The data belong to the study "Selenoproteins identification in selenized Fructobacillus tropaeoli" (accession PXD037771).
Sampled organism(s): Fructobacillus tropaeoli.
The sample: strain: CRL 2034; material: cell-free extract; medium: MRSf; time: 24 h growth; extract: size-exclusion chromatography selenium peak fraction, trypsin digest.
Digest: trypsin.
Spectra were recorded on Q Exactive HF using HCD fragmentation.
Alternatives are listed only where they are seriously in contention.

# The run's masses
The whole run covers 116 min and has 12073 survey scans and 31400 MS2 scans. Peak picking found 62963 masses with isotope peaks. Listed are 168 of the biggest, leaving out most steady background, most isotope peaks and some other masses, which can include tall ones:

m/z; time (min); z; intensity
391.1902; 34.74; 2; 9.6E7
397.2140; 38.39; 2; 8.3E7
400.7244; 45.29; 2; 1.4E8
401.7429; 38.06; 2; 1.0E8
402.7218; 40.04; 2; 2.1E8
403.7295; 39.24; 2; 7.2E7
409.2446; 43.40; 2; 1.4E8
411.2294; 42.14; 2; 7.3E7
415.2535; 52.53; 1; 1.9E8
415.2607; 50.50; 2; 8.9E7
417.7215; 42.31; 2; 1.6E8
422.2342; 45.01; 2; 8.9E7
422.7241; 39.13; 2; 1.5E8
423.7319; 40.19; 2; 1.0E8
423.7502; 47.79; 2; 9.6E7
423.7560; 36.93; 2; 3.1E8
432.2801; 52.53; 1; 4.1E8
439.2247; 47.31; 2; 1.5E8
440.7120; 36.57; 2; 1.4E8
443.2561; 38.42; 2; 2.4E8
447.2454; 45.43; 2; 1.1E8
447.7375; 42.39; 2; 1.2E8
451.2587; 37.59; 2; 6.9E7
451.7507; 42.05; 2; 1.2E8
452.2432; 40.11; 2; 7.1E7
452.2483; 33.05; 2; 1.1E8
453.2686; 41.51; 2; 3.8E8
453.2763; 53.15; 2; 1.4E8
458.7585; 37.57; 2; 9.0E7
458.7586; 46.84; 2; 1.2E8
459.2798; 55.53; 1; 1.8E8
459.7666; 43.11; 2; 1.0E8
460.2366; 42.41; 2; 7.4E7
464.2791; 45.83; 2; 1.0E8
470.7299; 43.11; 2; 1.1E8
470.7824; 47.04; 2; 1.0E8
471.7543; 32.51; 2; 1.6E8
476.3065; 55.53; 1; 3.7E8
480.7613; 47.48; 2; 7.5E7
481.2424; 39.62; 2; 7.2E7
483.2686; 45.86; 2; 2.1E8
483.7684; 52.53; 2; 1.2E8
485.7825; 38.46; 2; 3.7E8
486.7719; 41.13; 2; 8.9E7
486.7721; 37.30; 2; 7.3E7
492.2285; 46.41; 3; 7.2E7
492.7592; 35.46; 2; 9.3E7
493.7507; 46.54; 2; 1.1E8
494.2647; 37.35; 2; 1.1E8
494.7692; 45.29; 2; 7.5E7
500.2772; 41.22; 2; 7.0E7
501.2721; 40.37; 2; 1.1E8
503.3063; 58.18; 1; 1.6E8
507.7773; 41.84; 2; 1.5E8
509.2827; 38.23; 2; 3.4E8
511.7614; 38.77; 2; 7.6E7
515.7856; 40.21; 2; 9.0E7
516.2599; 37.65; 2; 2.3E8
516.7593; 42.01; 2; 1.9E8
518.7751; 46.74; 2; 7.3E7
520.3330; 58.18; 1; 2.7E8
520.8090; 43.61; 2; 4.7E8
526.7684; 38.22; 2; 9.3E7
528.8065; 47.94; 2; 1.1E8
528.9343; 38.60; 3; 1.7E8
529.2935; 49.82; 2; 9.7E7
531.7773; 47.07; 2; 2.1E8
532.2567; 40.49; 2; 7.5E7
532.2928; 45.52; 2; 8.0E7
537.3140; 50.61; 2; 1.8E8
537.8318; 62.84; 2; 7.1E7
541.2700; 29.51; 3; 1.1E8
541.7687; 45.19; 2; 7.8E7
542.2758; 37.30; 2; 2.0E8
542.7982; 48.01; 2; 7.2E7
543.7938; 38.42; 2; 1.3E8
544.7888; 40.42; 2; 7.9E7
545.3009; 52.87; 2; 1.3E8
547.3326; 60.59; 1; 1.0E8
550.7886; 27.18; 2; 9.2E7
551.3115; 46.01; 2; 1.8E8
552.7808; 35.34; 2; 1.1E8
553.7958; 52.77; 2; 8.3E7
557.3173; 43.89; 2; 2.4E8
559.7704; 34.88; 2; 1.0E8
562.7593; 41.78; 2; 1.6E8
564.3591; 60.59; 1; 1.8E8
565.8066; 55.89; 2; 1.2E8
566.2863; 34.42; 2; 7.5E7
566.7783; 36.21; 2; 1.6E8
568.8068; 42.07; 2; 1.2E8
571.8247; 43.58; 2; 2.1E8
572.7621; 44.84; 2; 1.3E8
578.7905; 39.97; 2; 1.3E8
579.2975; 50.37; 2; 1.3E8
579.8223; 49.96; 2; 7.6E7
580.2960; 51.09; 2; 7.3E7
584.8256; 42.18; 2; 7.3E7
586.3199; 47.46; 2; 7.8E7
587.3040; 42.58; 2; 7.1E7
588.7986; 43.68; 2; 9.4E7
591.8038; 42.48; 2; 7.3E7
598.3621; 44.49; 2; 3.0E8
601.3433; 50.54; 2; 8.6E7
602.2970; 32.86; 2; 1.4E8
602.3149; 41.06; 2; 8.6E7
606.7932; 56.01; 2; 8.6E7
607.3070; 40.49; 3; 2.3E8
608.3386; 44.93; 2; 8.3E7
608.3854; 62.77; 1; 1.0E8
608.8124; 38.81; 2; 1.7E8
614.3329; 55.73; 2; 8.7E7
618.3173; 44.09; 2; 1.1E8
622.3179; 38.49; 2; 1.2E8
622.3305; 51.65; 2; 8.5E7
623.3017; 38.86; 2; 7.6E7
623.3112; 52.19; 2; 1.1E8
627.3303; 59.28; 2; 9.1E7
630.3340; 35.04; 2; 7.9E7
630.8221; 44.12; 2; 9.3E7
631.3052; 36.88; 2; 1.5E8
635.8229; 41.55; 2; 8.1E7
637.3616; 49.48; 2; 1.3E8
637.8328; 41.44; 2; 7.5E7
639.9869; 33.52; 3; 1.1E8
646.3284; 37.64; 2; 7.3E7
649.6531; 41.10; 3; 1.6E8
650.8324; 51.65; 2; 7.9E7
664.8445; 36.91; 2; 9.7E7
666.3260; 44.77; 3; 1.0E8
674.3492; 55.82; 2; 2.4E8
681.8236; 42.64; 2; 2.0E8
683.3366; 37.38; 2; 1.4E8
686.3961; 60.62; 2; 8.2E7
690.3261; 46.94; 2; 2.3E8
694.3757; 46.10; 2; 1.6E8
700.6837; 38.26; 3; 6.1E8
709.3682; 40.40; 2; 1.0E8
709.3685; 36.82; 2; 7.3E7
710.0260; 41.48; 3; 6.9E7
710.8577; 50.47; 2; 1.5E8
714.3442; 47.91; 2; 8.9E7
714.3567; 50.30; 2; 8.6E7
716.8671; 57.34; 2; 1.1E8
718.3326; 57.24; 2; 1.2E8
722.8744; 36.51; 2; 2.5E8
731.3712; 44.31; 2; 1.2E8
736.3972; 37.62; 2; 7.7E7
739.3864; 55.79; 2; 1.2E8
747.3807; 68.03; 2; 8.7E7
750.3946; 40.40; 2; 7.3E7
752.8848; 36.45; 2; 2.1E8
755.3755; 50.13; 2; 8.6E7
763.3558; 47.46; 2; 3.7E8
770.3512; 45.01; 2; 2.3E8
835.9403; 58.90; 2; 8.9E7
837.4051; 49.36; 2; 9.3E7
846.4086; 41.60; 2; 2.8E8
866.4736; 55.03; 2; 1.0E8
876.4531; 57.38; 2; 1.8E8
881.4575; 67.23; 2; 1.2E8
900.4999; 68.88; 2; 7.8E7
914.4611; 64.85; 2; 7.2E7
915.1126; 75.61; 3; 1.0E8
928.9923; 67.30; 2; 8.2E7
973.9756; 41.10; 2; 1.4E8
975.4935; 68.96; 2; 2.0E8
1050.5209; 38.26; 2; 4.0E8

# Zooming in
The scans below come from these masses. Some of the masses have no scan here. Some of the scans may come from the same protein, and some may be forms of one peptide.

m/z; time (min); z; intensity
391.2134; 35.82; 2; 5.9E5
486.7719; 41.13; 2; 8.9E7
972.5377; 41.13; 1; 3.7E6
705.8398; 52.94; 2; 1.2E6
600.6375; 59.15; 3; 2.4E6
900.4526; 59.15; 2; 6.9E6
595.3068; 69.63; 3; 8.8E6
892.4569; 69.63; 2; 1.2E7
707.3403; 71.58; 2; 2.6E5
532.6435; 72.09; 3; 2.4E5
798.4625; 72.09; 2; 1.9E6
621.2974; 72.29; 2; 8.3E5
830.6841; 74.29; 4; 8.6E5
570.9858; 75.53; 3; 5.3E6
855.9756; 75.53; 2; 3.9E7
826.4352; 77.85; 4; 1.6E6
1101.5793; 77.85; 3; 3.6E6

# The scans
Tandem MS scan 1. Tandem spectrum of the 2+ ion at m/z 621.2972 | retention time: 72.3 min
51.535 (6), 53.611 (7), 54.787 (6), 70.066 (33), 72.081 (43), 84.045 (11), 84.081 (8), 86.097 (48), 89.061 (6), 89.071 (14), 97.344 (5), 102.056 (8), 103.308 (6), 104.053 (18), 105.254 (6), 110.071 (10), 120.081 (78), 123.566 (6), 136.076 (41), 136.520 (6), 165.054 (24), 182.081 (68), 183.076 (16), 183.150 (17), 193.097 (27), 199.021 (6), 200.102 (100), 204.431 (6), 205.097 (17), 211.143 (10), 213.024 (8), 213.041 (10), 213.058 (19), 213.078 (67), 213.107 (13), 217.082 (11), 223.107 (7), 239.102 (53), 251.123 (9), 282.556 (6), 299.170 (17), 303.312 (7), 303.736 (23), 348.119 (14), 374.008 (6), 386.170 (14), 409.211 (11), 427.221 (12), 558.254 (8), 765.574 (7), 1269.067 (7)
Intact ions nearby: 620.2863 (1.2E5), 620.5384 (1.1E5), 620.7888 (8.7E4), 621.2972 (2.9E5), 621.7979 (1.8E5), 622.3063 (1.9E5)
Candidate: AQVPLSEMFGY
Estimated confidence: confident, 99%
Explained peaks:
mz,ion
70.066,immonium P
72.081,immonium V
84.045,immonium E-H2O
86.097,immonium L/I
102.056,immonium E
104.053,immonium M
120.081,immonium F
136.076,immonium Y
182.081,y1
183.076,b2-NH3
183.150,internal PL-CO
200.102,b2
205.097,internal FG
211.143,internal PL
217.082,internal SE
239.102,y2
299.170,b3
348.119,internal SEM
386.170,y3
427.221,internal PLSE
558.254,internal PLSEM

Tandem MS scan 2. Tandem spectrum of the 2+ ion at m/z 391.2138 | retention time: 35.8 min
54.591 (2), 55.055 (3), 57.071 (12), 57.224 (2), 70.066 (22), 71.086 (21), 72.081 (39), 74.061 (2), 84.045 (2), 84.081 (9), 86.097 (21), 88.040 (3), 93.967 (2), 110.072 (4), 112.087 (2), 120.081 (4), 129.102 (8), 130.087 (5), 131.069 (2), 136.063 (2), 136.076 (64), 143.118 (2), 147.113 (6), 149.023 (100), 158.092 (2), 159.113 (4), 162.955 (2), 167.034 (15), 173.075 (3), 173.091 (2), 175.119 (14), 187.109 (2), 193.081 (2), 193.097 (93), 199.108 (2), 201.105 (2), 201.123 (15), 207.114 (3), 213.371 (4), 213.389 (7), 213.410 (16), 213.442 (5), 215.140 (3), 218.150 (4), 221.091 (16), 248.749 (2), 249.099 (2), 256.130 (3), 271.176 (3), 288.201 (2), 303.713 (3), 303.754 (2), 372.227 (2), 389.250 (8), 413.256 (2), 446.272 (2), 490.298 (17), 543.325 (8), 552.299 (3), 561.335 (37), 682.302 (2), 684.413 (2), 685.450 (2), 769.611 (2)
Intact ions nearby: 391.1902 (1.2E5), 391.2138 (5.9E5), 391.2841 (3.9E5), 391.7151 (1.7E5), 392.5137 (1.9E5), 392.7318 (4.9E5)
Candidate: GYATTLR
Estimated confidence: confident, 99%
Explained peaks:
mz,ion
74.061,immonium T
86.097,immonium L/I
112.087,immonium R-NH3
136.076,immonium Y
158.092,y1-NH3
173.091,internal AT
175.119,y1
193.097,a2
215.140,internal TL
221.091,b2
271.176,y2-NH3
288.201,y2
372.227,y3-NH3
389.250,y3
490.298,y4
543.325,y5-H2O
561.335,y5

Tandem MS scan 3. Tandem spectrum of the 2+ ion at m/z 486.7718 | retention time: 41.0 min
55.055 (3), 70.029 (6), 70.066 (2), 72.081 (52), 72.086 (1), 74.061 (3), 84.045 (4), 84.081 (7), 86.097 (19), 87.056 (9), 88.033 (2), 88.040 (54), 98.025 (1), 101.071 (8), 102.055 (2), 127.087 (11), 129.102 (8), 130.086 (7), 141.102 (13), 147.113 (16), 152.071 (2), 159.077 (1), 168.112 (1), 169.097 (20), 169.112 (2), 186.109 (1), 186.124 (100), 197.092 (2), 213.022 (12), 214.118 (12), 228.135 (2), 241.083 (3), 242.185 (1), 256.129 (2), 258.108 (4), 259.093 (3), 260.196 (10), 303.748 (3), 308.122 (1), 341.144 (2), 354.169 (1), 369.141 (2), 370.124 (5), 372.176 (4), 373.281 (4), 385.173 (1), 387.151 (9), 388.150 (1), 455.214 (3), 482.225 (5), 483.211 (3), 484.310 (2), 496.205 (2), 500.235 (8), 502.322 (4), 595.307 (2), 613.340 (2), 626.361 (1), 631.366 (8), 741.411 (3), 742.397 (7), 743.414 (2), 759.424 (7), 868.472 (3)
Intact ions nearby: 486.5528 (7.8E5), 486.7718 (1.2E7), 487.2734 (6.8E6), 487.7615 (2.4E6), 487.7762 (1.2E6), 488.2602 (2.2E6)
Candidate: NVQEEIIK
Estimated confidence: confident, 99%
Explained peaks:
mz,ion
72.081,immonium V
84.045,immonium E-H2O
84.081,immonium K-NH3
86.097,immonium L/I
87.056,a1
101.071,immonium Q
102.055,immonium E
129.102,y1-H2O
130.086,y1-NH3
147.113,y1
186.124,a2
197.092,b2-NH3
214.118,b2
228.135,internal VQ
241.083,internal EE-H2O
242.185,y2-H2O
258.108,internal QE
259.093,internal EE
260.196,y2
369.141,internal QEE-H2O
372.176,internal EEI
373.281,y3
387.151,internal QEE
484.310,y4-H2O
500.235,internal QEEI
502.322,y4
631.366,y5
741.411,y6-H2O
742.397,y6-NH3
759.424,y6

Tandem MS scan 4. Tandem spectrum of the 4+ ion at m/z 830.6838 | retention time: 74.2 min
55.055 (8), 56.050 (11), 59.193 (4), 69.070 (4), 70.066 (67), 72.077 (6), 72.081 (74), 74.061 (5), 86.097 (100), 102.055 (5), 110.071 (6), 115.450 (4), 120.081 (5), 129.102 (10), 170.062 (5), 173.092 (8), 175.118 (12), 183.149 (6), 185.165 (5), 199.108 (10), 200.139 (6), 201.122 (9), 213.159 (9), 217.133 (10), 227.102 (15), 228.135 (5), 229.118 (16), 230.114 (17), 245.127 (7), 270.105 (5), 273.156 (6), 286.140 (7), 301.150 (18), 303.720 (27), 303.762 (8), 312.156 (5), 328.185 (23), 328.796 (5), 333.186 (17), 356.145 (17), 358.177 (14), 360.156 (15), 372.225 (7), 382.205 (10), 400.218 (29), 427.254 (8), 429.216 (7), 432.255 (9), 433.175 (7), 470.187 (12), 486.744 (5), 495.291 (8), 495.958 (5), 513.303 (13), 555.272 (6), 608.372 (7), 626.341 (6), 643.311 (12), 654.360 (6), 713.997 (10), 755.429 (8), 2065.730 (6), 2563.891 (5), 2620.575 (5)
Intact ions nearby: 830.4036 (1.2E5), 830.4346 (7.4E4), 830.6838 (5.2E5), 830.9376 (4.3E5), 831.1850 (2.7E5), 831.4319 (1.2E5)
Candidate: TAGAVILEPIMAVDIVVPEENLGDVM(ox)GHVSAR via the M+1 peak
Estimated confidence: likely, 65%
Lower-ranked matches: TAGAVILEPIM(ox)AVDIVVPEENLGDVMGHVSAR via the M+1 peak (unlikely, 25%)
The fragments leave the site open.
Explained peaks for the leading candidate:
mz,ion
70.066,immonium P
72.081,immonium V
74.061,a1
86.097,immonium L/I
102.055,immonium E
110.071,immonium H
173.092,b2
175.118,y1
185.165,internal VI-CO
199.108,internal EP-CO
200.139,internal NL-CO
201.122,internal DI-CO
213.159,internal VI
227.102,internal EP
228.135,internal NL
229.118,internal DI
230.114,b3
273.156,a4
286.140,internal AVD
301.150,b4
328.185,internal VDI
333.186,y3
356.145,internal PEE
372.225,a5
382.205,b5-H2O
400.218,b5
427.254,internal VDIV
432.255,y4
470.187,internal PEEN
495.291,b6-H2O
513.303,b6
608.372,b7-H2O
626.341,y6
755.429,b8

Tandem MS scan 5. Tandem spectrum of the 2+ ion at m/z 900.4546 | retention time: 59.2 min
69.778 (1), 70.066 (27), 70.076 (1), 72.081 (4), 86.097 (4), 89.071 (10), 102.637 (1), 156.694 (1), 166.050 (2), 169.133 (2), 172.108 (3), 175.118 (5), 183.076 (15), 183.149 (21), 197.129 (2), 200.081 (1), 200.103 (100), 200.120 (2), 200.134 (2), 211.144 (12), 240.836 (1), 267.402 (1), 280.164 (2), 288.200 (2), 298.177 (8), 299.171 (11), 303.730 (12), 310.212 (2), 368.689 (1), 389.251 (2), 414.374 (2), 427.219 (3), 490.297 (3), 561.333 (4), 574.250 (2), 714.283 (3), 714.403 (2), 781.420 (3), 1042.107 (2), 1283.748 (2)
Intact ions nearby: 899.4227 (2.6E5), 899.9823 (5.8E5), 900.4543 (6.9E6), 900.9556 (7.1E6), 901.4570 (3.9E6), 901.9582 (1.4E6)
Against scan 2, the neutral mass is about 1018.48 Da heavier. Shared peaks include scan 2's y1, y2, y3, y4 and y5.
Candidate: AQVPLSEM(ox)FGYATTLR
Estimated confidence: confident, 99%
Explained peaks:
mz,ion
70.066,immonium P
72.081,immonium V
86.097,immonium L/I
169.133,internal VP-CO
172.108,a2
175.118,y1
183.076,b2-NH3
183.149,internal PL-CO
197.129,internal VP
200.103,b2
211.144,internal PL
280.164,internal PLS-H2O
288.200,y2
298.177,internal PLS
299.171,b3
310.212,internal VPL
389.251,y3
427.219,internal PLSE
490.297,y4
561.333,y5
574.250,internal PLSEM(ox)
781.420,y7

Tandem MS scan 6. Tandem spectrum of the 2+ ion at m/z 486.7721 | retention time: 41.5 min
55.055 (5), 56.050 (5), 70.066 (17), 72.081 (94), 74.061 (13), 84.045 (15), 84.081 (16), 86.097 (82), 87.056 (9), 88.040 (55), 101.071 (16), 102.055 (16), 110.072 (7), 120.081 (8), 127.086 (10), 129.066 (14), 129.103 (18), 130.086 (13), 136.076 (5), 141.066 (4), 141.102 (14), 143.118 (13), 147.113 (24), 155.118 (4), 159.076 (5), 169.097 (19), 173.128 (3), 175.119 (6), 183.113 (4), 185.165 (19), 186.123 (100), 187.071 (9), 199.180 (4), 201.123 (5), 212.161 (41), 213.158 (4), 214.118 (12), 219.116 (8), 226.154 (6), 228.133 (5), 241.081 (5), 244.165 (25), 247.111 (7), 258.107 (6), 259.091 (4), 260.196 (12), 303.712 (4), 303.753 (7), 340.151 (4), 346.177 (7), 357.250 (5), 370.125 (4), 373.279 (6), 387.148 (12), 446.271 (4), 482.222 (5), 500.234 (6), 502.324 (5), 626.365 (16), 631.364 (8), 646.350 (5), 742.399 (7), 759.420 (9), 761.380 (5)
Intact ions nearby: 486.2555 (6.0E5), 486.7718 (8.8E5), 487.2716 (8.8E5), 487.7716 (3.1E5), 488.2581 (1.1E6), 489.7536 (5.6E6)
The same precursor as scan 3 and at about the same time. Recurring here: scan 3's b2, y1, y2, y3, y4, y5 and y6.
Candidate: NVQEEIIK
Estimated confidence: confident, 99%
Explained peaks:
mz,ion
72.081,immonium V
84.045,immonium E-H2O
84.081,immonium K-NH3
86.097,immonium L/I
87.056,a1
101.071,immonium Q
102.055,immonium E
129.103,y1-H2O
130.086,y1-NH3
147.113,y1
186.123,a2
214.118,b2
228.133,internal VQ
241.081,internal EE-H2O
258.107,internal QE
259.091,internal EE
260.196,y2
373.279,y3
387.148,internal QEE
500.234,internal QEEI
502.324,y4
631.364,y5
742.399,y6-NH3
759.420,y6

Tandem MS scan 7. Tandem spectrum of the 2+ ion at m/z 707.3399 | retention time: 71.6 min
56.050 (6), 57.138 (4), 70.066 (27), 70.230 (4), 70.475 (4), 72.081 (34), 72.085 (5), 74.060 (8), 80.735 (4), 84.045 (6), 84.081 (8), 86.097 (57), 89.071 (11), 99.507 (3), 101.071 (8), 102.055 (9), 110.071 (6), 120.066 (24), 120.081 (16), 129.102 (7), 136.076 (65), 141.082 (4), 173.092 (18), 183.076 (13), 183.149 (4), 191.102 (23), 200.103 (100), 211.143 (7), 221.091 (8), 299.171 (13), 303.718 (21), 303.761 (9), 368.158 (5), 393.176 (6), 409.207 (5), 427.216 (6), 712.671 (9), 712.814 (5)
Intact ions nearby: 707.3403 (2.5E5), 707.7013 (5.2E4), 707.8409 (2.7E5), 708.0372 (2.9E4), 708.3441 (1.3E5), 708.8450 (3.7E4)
Candidate: AQVPLSEMFGYAT
Estimated confidence: likely, 70%
Explained peaks:
mz,ion
70.066,immonium P
72.081,immonium V
74.060,immonium T
84.045,immonium E-H2O
86.097,immonium L/I
101.071,immonium Q
102.055,y1-H2O
120.066,y1
120.081,immonium F
136.076,immonium Y
173.092,y2-H2O
183.076,b2-NH3
183.149,internal PL-CO
191.102,y2
200.103,b2
211.143,internal PL
221.091,internal GY
299.171,b3
368.158,internal FGY
393.176,y4-H2O
427.216,internal PLSE

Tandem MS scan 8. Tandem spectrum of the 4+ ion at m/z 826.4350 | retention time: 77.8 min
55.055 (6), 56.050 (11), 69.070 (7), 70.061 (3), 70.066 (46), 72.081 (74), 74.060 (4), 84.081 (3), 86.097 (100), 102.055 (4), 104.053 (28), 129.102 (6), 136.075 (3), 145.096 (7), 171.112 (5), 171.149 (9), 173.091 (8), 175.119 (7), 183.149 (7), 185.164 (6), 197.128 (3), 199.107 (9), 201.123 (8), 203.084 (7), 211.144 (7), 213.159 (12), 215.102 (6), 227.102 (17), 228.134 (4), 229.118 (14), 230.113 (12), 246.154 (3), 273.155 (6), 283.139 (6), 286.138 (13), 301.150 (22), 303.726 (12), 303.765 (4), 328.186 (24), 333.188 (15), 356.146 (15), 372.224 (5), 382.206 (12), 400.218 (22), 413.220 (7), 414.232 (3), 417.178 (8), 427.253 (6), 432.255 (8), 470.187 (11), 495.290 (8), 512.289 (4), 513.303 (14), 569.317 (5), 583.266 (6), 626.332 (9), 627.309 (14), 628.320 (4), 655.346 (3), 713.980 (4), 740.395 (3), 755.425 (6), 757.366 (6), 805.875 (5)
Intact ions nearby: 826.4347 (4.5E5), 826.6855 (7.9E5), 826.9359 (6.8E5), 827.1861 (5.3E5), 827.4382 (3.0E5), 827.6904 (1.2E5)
Candidate: TAGAVILEPIMAVDIVVPEENLGDVMGHVSAR
Estimated confidence: probable, 90%
Explained peaks:
mz,ion
70.066,immonium P
72.081,immonium V
74.060,a1
86.097,immonium L/I
102.055,immonium E
104.053,immonium M
145.096,a2
171.112,internal AV
173.091,b2
175.119,y1
183.149,internal PI-CO
185.164,internal VI-CO
197.128,internal VP
199.107,internal EP-CO
201.123,internal DI-CO
203.084,internal MA
211.144,internal PI
213.159,internal VI
215.102,internal VD
227.102,internal EP
228.134,internal NL
229.118,internal DI
230.113,b3
246.154,y2
273.155,a4
283.139,b4-H2O
286.138,internal AVD
301.150,b4
328.186,internal VDI
333.188,y3
356.146,internal PEE
372.224,a5
382.206,b5-H2O
400.218,b5
413.220,internal PIMA
417.178,internal MAVD
427.253,internal VDIV
432.255,y4
470.187,internal PEEN
495.290,b6-H2O
512.289,internal PIMAV
513.303,b6
569.317,y5
583.266,internal PEENL
626.332,y6
628.320,y12++
755.425,b8
757.366,y7
805.875,y15++

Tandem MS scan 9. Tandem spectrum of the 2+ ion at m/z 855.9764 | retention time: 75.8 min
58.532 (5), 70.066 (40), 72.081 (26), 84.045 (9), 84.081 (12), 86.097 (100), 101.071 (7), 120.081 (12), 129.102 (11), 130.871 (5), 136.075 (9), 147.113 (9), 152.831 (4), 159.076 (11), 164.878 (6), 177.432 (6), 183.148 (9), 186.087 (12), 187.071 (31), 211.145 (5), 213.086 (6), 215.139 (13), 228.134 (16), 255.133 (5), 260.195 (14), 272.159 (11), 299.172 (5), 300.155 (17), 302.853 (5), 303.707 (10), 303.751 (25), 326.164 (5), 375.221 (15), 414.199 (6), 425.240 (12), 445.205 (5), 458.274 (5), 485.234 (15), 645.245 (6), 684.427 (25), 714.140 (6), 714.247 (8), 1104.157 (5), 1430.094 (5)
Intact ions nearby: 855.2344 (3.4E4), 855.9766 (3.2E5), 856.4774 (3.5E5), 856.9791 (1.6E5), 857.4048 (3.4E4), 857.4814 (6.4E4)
Candidate: DALNAGPLAGFPLVDLK
Estimated confidence: confident, 99%
Explained peaks:
mz,ion
70.066,immonium P
72.081,immonium V
84.081,immonium K-NH3
86.097,immonium L/I
120.081,immonium F
129.102,y1-H2O
147.113,y1
159.076,a2
183.148,internal PL-CO
186.087,internal NA
187.071,b2
211.145,internal PL
228.134,internal LN
260.195,y2
272.159,a3
299.172,internal ALN
300.155,b3
375.221,y3
414.199,b4
425.240,internal PLVD
485.234,b5
684.427,y6

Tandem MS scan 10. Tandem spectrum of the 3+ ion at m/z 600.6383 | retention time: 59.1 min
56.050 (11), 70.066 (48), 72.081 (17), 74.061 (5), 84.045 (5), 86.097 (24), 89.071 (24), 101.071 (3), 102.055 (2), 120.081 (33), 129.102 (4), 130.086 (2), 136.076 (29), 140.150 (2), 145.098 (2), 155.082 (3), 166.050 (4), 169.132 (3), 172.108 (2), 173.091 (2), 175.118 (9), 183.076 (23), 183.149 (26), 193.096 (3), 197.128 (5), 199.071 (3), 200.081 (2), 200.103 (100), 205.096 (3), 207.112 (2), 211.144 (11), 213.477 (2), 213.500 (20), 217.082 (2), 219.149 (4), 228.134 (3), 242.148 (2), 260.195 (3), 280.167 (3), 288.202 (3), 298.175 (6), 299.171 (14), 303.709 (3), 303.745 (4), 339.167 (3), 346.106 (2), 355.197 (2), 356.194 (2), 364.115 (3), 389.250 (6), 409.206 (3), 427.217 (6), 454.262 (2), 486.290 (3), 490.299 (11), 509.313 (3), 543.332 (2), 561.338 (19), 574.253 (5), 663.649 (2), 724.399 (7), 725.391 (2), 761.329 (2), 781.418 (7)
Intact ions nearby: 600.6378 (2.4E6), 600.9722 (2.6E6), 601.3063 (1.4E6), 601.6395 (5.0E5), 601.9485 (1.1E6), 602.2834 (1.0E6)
Same neutral mass as scan 5, in a different charge state and at about the same time. The peaks in common include that scan's b2, b3, y1, y2, y3, y4, y5 and y7.
Candidate: AQVPLSEM(ox)FGYATTLR
Estimated confidence: confident, 99%
Explained peaks:
mz,ion
70.066,immonium P
72.081,immonium V
74.061,immonium T
84.045,immonium E-H2O
86.097,immonium L/I
101.071,immonium Q
102.055,immonium E
120.081,immonium F
136.076,immonium Y
145.098,internal AT-CO
155.082,internal AT-H2O
169.132,internal VP-CO
172.108,a2
173.091,internal AT
175.118,y1
183.076,b2-NH3
183.149,internal PL-CO
197.128,internal VP
199.071,internal SE-H2O
200.103,b2
205.096,internal FG
211.144,internal PL
217.082,internal SE
228.134,internal QV
280.167,internal PLS-H2O
288.202,y2
298.175,internal PLS
299.171,b3
346.106,internal SEM(ox)-H2O
364.115,internal SEM(ox)
389.250,y3
427.217,internal PLSE
490.299,y4
509.313,b5
561.338,y5
574.253,internal PLSEM(ox)
724.399,y6
725.391,b7
781.418,y7

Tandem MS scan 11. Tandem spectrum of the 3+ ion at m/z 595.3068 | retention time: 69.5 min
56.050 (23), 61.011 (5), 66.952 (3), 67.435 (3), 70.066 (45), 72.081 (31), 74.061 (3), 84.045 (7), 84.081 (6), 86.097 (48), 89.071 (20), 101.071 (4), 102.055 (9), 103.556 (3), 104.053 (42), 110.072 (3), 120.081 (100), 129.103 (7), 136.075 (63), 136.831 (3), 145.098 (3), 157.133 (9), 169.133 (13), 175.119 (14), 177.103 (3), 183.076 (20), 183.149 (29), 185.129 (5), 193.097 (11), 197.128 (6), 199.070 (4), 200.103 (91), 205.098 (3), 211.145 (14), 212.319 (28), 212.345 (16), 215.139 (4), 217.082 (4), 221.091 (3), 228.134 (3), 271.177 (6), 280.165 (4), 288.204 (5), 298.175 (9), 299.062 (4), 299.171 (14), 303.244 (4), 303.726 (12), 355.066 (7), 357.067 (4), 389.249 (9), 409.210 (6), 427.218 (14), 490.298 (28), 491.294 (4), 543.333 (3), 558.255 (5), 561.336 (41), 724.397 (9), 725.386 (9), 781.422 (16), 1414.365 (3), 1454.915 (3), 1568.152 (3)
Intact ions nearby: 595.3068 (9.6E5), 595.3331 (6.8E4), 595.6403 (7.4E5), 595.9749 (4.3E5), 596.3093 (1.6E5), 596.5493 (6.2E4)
Compared with scan 10, this peptide measures about 15.99 Da lighter. Shared peaks include scan 10's b7, y1, y2, y3, y4, y5, y6 and y7.
Candidate: AQVPLSEMFGYATTLR
Estimated confidence: confident, 99%
Explained peaks:
mz,ion
70.066,immonium P
72.081,immonium V
74.061,immonium T
84.045,immonium E-H2O
86.097,immonium L/I
101.071,immonium Q
102.055,immonium E
104.053,immonium M
120.081,immonium F
136.075,immonium Y
169.133,internal VP-CO
175.119,y1
177.103,internal FG-CO
183.076,b2-NH3
183.149,internal PL-CO
193.097,internal GY-CO
197.128,internal VP
199.070,internal SE-H2O
200.103,b2
205.098,internal FG
211.145,internal PL
215.139,internal TL
217.082,internal SE
221.091,internal GY
228.134,internal QV
271.177,a3
280.165,internal PLS-H2O
288.204,y2
298.175,internal PLS
299.171,b3
389.249,y3
427.218,internal PLSE
490.298,y4
491.294,b5-H2O
558.255,internal PLSEM
561.336,y5
724.397,y6
725.386,b7
781.422,y7

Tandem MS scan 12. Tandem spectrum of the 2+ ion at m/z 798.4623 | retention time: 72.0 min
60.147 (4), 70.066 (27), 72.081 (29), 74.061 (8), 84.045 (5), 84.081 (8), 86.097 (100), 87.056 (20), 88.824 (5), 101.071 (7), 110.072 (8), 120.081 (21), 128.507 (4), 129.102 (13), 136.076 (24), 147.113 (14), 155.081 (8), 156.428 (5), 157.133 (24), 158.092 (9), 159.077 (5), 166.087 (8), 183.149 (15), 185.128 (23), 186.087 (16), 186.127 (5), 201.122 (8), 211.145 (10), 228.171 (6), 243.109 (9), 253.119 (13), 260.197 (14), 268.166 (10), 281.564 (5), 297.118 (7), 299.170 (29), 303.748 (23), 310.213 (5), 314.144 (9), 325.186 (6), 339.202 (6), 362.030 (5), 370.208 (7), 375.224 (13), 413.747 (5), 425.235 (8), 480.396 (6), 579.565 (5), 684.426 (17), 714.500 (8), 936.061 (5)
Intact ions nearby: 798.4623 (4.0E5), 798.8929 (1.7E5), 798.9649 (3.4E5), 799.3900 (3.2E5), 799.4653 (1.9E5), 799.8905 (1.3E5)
Against scan 9, this peptide measures about 115.03 Da lighter. Recurring here: scan 9's y1, y2, y3 and y6. Moved by the same mass: scan 9's b3 to 185.128 (b2 here), b4 to 299.170 (b3 here), b5 to 370.208 (b4 here).
Candidate: ALNAGPLAGFPLVDLK
Estimated confidence: probable, 90%
Explained peaks:
mz,ion
70.066,immonium P
72.081,immonium V
84.081,immonium K-NH3
86.097,immonium L/I
87.056,immonium N
120.081,immonium F
129.102,y1-H2O
147.113,y1
155.081,internal GP
157.133,a2
158.092,internal NA-CO
183.149,internal PL-CO
185.128,b2
186.087,internal NA
211.145,internal PL
243.109,internal NAG
260.197,y2
268.166,internal GPL
299.170,b3
310.213,internal PLV
339.202,internal AGPL
370.208,b4
375.224,y3
684.426,y6

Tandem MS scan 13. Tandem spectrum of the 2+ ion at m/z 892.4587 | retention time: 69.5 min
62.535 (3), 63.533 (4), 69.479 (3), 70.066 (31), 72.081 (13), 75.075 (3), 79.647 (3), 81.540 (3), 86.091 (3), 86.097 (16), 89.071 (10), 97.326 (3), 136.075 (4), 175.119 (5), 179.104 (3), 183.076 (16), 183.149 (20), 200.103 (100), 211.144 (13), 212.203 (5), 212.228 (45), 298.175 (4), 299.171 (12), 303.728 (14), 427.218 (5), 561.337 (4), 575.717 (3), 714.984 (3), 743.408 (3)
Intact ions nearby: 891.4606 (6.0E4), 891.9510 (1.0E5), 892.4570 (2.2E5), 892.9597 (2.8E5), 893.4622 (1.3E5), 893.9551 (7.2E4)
The same neutral mass as scan 11, in a different charge state and at about the same time. Recurring here: that scan's b2, b3, y1 and y5.
Candidate: AQVPLSEMFGYATTLR
Estimated confidence: probable, 90%
Explained peaks:
mz,ion
70.066,immonium P
72.081,immonium V
86.097,immonium L/I
136.075,immonium Y
175.119,y1
183.076,b2-NH3
183.149,internal PL-CO
200.103,b2
211.144,internal PL
298.175,internal PLS
299.171,b3
427.218,internal PLSE
561.337,y5

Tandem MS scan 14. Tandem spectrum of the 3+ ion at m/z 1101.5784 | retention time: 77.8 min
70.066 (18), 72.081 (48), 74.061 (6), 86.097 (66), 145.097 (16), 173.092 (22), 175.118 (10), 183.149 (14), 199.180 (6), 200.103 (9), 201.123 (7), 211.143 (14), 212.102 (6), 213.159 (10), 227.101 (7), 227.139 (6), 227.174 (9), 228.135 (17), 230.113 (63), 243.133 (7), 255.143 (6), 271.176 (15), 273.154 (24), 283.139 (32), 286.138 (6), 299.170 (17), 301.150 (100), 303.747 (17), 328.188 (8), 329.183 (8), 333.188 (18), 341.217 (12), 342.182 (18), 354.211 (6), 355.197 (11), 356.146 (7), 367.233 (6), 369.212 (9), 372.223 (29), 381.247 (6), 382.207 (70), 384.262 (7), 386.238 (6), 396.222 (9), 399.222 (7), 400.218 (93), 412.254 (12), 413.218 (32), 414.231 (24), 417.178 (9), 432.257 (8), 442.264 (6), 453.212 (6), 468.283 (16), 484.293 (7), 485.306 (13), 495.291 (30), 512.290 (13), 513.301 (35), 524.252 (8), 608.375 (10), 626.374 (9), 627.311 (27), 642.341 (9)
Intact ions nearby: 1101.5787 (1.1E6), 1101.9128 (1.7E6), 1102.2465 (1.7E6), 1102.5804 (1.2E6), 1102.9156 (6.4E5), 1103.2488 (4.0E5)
Same neutral mass as scan 8, at another charge and at about the same time. The peaks in common include scan 8's b2, b3, b4, b5, b6, y1, y3 and y4.
Candidate: TAGAVILEPIMAVDIVVPEENLGDVMGHVSAR
Estimated confidence: probable, 90%
Explained peaks:
mz,ion
70.066,immonium P
72.081,immonium V
74.061,a1
86.097,immonium L/I
145.097,a2
173.092,b2
175.118,y1
183.149,internal PI-CO
199.180,internal IL-CO
200.103,internal AGA
211.143,internal PI
212.102,b3-H2O
213.159,internal VI
227.101,internal EP
227.174,internal IL
228.135,internal NL
230.113,b3
243.133,internal LE
273.154,a4
283.139,b4-H2O
286.138,internal AVD
299.170,internal AGAV
301.150,b4
328.188,internal VDI
333.188,y3
341.217,internal GAVI
342.182,internal PIM
356.146,internal PEE
372.223,a5
382.207,b5-H2O
399.222,internal AVDI
400.218,b5
413.218,internal PIMA
417.178,internal MAVD
432.257,y4
485.306,a6
495.291,b6-H2O
512.290,internal PIMAV
513.301,b6
608.375,b7-H2O
627.311,internal PIMAVD

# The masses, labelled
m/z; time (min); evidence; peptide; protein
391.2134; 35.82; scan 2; GYATTLR; fusA
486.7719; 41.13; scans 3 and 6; NVQEEIIK; fusA
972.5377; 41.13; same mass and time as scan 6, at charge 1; NVQEEIIK; fusA
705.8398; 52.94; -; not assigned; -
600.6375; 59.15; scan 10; AQVPLSEM(ox)FGYATTLR; fusA
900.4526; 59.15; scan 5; AQVPLSEM(ox)FGYATTLR; fusA
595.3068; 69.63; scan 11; AQVPLSEMFGYATTLR; fusA
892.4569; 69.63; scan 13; AQVPLSEMFGYATTLR; fusA
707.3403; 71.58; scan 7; AQVPLSEMFGYAT (uncertain); fusA, if the peptide is right
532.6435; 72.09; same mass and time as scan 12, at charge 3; ALNAGPLAGFPLVDLK; fusA
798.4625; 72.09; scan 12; ALNAGPLAGFPLVDLK; fusA
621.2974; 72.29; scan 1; AQVPLSEMFGY; fusA
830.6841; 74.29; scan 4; TAGAVILEPIMAVDIVVPEENLGDVM(ox)GHVSAR via the M+1 peak (site uncertain); fusA
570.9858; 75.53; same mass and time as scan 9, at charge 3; DALNAGPLAGFPLVDLK; fusA
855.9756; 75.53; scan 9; DALNAGPLAGFPLVDLK; fusA
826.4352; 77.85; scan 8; TAGAVILEPIMAVDIVVPEENLGDVMGHVSAR; fusA
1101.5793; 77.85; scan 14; TAGAVILEPIMAVDIVVPEENLGDVMGHVSAR; fusA

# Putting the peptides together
- Scans 1, 2, 3, 4, 5, 6, 8, 9, 10, 11, 12, 13 and 14: 7 peptides of Elongation factor G (fusA, A0A3F3HA15). These scans cover residues 556-572, 604-635, 653-668 and 690-697 of its 703 residues. Scan 7 may belong here too.